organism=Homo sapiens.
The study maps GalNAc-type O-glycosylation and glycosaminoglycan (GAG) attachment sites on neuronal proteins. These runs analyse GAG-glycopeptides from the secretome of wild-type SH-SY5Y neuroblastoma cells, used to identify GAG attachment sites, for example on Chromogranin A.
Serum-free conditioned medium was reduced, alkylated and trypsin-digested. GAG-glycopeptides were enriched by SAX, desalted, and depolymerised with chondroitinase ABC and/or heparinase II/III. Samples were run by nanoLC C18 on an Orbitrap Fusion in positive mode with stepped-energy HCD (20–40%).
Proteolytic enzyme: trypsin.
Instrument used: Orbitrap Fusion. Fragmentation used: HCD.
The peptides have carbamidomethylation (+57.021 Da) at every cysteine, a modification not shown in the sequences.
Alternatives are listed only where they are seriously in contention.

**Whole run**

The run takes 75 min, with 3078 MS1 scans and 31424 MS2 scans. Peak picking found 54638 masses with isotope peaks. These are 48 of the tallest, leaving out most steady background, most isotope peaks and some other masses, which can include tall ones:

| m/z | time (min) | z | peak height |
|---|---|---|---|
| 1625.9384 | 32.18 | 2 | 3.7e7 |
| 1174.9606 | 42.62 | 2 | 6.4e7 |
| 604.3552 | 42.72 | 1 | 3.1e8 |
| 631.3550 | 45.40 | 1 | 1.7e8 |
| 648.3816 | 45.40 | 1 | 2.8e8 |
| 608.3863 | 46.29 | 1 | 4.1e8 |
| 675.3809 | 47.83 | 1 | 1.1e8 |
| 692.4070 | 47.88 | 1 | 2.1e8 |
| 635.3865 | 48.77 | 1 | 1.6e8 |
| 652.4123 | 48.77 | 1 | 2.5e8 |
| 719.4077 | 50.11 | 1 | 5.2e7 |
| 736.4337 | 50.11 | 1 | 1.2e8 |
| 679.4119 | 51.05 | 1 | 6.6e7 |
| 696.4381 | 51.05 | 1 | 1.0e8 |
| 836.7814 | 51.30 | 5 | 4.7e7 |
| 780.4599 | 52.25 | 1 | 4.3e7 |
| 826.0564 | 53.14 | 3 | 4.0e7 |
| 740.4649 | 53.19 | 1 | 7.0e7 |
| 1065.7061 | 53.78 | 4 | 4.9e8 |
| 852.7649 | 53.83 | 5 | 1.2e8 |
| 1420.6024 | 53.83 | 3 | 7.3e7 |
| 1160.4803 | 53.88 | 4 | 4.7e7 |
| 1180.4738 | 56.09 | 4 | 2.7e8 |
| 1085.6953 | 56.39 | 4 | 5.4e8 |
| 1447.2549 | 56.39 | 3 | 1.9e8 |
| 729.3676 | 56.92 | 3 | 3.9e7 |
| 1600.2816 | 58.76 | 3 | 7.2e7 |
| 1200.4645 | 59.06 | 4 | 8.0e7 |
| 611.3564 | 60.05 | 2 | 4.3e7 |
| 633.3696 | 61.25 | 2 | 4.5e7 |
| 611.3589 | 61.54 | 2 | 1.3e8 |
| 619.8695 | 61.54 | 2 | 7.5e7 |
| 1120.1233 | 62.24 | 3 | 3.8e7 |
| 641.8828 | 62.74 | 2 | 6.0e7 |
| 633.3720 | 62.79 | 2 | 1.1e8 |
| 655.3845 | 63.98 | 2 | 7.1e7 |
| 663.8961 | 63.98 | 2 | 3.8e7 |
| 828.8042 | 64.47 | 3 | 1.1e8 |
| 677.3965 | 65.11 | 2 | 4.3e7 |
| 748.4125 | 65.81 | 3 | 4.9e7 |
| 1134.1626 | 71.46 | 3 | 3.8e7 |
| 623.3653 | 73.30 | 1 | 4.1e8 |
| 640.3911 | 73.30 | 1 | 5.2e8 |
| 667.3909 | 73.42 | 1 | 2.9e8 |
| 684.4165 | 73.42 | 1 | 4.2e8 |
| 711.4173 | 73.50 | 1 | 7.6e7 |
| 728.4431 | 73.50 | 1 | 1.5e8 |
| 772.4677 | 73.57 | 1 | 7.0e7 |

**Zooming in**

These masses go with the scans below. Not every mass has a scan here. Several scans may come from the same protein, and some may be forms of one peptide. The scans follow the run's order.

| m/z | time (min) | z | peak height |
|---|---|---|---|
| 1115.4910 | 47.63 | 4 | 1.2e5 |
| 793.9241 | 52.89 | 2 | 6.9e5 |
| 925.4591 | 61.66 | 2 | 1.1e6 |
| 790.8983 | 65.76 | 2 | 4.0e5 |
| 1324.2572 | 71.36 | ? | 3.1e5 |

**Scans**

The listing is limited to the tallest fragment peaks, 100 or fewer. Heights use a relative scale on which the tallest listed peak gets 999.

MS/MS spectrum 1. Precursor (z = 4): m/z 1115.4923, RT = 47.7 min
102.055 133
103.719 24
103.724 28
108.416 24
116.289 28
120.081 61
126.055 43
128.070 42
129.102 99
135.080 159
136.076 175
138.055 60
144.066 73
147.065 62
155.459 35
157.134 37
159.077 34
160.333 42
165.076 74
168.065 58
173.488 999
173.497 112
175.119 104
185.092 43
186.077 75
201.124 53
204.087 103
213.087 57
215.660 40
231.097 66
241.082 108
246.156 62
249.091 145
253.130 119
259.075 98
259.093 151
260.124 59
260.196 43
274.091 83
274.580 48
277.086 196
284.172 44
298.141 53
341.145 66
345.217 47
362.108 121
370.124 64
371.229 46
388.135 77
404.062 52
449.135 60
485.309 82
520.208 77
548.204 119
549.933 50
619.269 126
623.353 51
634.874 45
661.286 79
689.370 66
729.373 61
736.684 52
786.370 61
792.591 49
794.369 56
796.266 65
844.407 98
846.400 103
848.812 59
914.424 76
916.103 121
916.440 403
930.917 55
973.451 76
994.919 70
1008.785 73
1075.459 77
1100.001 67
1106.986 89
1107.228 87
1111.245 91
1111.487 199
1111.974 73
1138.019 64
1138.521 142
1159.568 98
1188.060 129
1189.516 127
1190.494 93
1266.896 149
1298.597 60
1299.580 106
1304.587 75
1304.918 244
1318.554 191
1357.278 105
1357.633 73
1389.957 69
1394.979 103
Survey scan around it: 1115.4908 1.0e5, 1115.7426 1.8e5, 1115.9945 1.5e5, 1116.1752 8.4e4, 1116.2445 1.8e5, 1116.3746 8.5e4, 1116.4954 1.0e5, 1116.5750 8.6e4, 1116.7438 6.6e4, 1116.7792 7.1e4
Shortlist:
  M[+15.9949]EN[+0.9840]GVLGNALEGVHVEEEEGEKTEDESLVENNDNIDEEAR [highly likely, 85%]
From: Nuclear autoantigenic sperm protein (NASP, P49321)
Peak labels:
175.12	y(1)
246.16	y(2)
619.27	y(5)
846.40	y(7)
1075.46	y(9)
1189.52	y(10)
1318.55	y(11)
1266.90	y(34)+++
1304.59	y(35)+++
1394.98	y(38)+++
277.09	b(2)
449.14	b(4)
548.20	b(5)
661.29	b(6)
1299.58	b(24)++
213.09	b(2)-CH4SO
259.08	b(2)-H2O
1111.49	b(21)-H2O++
1111.97	b(21)-NH3++
249.09	a(2)
520.21	a(5)
1111.25	prec-NH3++++
370.12	internal EEE-H2O
388.14	internal EEE
102.06	Imm-E
1304.92	y(35)+++ iso1

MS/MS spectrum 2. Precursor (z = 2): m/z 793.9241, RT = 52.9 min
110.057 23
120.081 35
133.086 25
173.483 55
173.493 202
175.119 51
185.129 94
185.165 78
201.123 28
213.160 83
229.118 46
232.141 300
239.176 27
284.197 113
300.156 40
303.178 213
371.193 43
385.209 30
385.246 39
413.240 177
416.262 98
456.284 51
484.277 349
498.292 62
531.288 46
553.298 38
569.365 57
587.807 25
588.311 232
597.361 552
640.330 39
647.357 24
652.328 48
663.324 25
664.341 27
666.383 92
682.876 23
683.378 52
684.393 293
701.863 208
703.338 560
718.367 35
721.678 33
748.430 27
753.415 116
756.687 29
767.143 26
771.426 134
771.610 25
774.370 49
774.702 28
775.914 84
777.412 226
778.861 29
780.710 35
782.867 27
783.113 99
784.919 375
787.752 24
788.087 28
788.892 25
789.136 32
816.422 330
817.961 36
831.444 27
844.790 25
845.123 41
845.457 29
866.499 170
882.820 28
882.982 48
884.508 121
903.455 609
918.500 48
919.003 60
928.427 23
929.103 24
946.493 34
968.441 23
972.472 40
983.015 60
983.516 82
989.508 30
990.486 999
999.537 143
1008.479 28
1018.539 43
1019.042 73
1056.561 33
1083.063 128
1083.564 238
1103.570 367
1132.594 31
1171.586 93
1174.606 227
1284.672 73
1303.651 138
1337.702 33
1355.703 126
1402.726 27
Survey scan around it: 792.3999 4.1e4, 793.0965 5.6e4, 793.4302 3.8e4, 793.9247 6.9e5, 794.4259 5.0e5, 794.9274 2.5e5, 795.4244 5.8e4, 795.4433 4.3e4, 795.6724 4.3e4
Shortlist:
  LAVEALSSLDGDLAGR [almost certain, 99%]
From: Creatine kinase B-type (CKB, P12277)
Peak labels:
175.12	y(1)
232.14	y(2)
303.18	y(3)
416.26	y(4)
531.29	y(5)
588.31	y(6)
703.34	y(7)
816.42	y(8)
903.46	y(9)
990.49	y(10)
1103.57	y(11)
1174.61	y(12)
587.81	y(12)++
1303.65	y(13)
652.33	y(13)++
1402.73	y(14)
701.86	y(14)++
185.13	b(2)
284.20	b(3)
413.24	b(4)
484.28	b(5)
597.36	b(6)
684.39	b(7)
771.43	b(8)
884.51	b(9)
999.54	b(10)
1056.56	b(11)
1171.59	b(12)
1284.67	b(13)
1355.70	b(14)
972.47	y(10)-H2O
666.38	b(7)-H2O
753.42	b(8)-H2O
866.50	b(9)-H2O
1337.70	b(14)-H2O
385.25	a(4)
456.28	a(5)
569.37	a(6)
784.92	prec-H2O++
201.12	internal LS
229.12	internal VE
300.16	internal AVE
371.19	internal AVEA

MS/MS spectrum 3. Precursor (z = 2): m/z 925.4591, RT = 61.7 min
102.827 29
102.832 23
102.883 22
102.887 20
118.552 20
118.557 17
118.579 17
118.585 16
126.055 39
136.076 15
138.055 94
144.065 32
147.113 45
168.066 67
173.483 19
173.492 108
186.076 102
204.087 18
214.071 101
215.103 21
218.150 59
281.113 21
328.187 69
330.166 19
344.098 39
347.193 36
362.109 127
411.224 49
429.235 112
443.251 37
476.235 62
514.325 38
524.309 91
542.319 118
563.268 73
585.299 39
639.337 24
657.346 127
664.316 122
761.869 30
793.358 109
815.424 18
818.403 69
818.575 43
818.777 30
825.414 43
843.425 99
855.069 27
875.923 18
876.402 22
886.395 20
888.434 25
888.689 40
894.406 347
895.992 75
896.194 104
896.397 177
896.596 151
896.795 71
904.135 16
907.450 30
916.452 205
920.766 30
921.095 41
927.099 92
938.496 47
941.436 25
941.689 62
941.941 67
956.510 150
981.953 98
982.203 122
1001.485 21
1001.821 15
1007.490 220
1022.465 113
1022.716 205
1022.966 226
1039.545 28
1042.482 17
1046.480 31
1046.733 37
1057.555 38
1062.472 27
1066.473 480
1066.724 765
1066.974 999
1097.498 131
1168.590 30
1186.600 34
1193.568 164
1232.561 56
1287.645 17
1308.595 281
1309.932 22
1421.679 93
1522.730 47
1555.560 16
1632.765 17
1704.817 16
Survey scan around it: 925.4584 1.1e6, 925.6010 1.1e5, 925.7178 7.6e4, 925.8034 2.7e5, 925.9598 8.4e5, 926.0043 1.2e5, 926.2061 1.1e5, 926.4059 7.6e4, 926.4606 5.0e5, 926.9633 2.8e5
Shortlist:
  VDLTLDWLTETSEEAK [almost certain, 99%]
From: Nuclear autoantigenic sperm protein (NASP, P49321)
Peak labels:
147.11	y(1)
218.15	y(2)
347.19	y(3)
476.24	y(4)
563.27	y(5)
664.32	y(6)
793.36	y(7)
894.41	y(8)
1007.49	y(9)
1193.57	y(10)
1308.60	y(11)
1421.68	y(12)
1522.73	y(13)
761.87	y(13)++
818.40	y(14)++
875.92	y(15)++
215.10	b(2)
328.19	b(3)
429.24	b(4)
542.32	b(5)
657.35	b(6)
843.43	b(7)
956.51	b(8)
1057.56	b(9)
1186.60	b(10)
1287.65	b(11)
1632.77	b(14)
330.17	y(3)-NH3
876.40	y(8)-H2O
411.22	b(4)-H2O
524.31	b(5)-H2O
639.34	b(6)-H2O
825.41	b(7)-H2O
938.50	b(8)-H2O
1039.55	b(9)-H2O
1168.59	b(10)-H2O
514.33	a(5)
916.45	prec-H2O++
443.25	internal DLTL

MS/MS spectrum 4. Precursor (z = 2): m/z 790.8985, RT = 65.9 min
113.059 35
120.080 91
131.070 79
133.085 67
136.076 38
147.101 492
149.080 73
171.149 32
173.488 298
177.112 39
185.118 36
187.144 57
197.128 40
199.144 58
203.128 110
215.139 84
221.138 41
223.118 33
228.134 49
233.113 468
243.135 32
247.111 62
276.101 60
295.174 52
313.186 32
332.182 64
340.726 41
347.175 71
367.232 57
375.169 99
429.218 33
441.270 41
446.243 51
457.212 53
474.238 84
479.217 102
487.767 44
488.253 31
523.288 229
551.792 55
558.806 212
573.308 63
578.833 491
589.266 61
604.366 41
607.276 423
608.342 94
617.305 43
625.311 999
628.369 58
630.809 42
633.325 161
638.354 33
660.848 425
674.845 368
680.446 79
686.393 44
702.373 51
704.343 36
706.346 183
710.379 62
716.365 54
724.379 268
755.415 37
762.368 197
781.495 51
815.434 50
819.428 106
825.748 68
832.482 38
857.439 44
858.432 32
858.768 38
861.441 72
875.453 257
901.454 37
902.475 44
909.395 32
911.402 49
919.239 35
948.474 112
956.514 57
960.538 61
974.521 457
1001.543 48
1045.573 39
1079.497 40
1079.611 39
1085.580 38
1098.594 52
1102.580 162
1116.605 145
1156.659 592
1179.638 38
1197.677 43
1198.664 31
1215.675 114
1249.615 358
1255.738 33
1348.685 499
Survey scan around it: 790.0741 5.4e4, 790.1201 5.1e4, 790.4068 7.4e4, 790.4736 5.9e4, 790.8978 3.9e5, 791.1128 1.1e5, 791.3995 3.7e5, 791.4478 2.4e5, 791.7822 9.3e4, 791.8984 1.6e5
Shortlist:
  LGFSEVELVQM[+15.9949]VVD [almost certain, 99%]
From: Creatine kinase B-type (CKB, P12277)
Peak labels:
233.11	y(2)
332.18	y(3)
479.22	y(4)
607.28	y(5)
706.35	y(6)
819.43	y(7)
948.47	y(8)
633.33	b(6)
762.37	b(7)
875.45	b(8)
974.52	b(9)
1102.58	b(10)
1249.62	b(11)
1348.69	b(12)
589.27	y(5)-H2O
857.44	b(8)-H2O
956.51	b(9)-H2O
375.17	internal VQM[+15.9949]
441.27	internal VELV
474.24	internal VQM[+15.9949]V
488.25	internal LVQM[+15.9949]
120.08	Imm-F

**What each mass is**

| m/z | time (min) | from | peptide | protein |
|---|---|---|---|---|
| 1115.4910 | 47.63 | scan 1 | M[+15.9949]EN[+0.9840]GVLGNALEGVHVEEEEGEKTEDESLVENNDNIDEEAR | NASP |
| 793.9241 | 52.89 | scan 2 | LAVEALSSLDGDLAGR | CKB |
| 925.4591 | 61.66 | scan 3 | VDLTLDWLTETSEEAK | NASP |
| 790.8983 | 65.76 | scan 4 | LGFSEVELVQM[+15.9949]VVD | CKB |
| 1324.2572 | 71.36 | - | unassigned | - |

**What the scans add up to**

- Scans 1 and 3: 2 peptides of Nuclear autoantigenic sperm protein (NASP, P49321). These scans cover residues 101-140 and 199-214 of its 788 residues.
- Scans 2 and 4: 2 peptides of Creatine kinase B-type (CKB, P12277). These scans cover residues 157-172 and 342-355 of its 381 residues.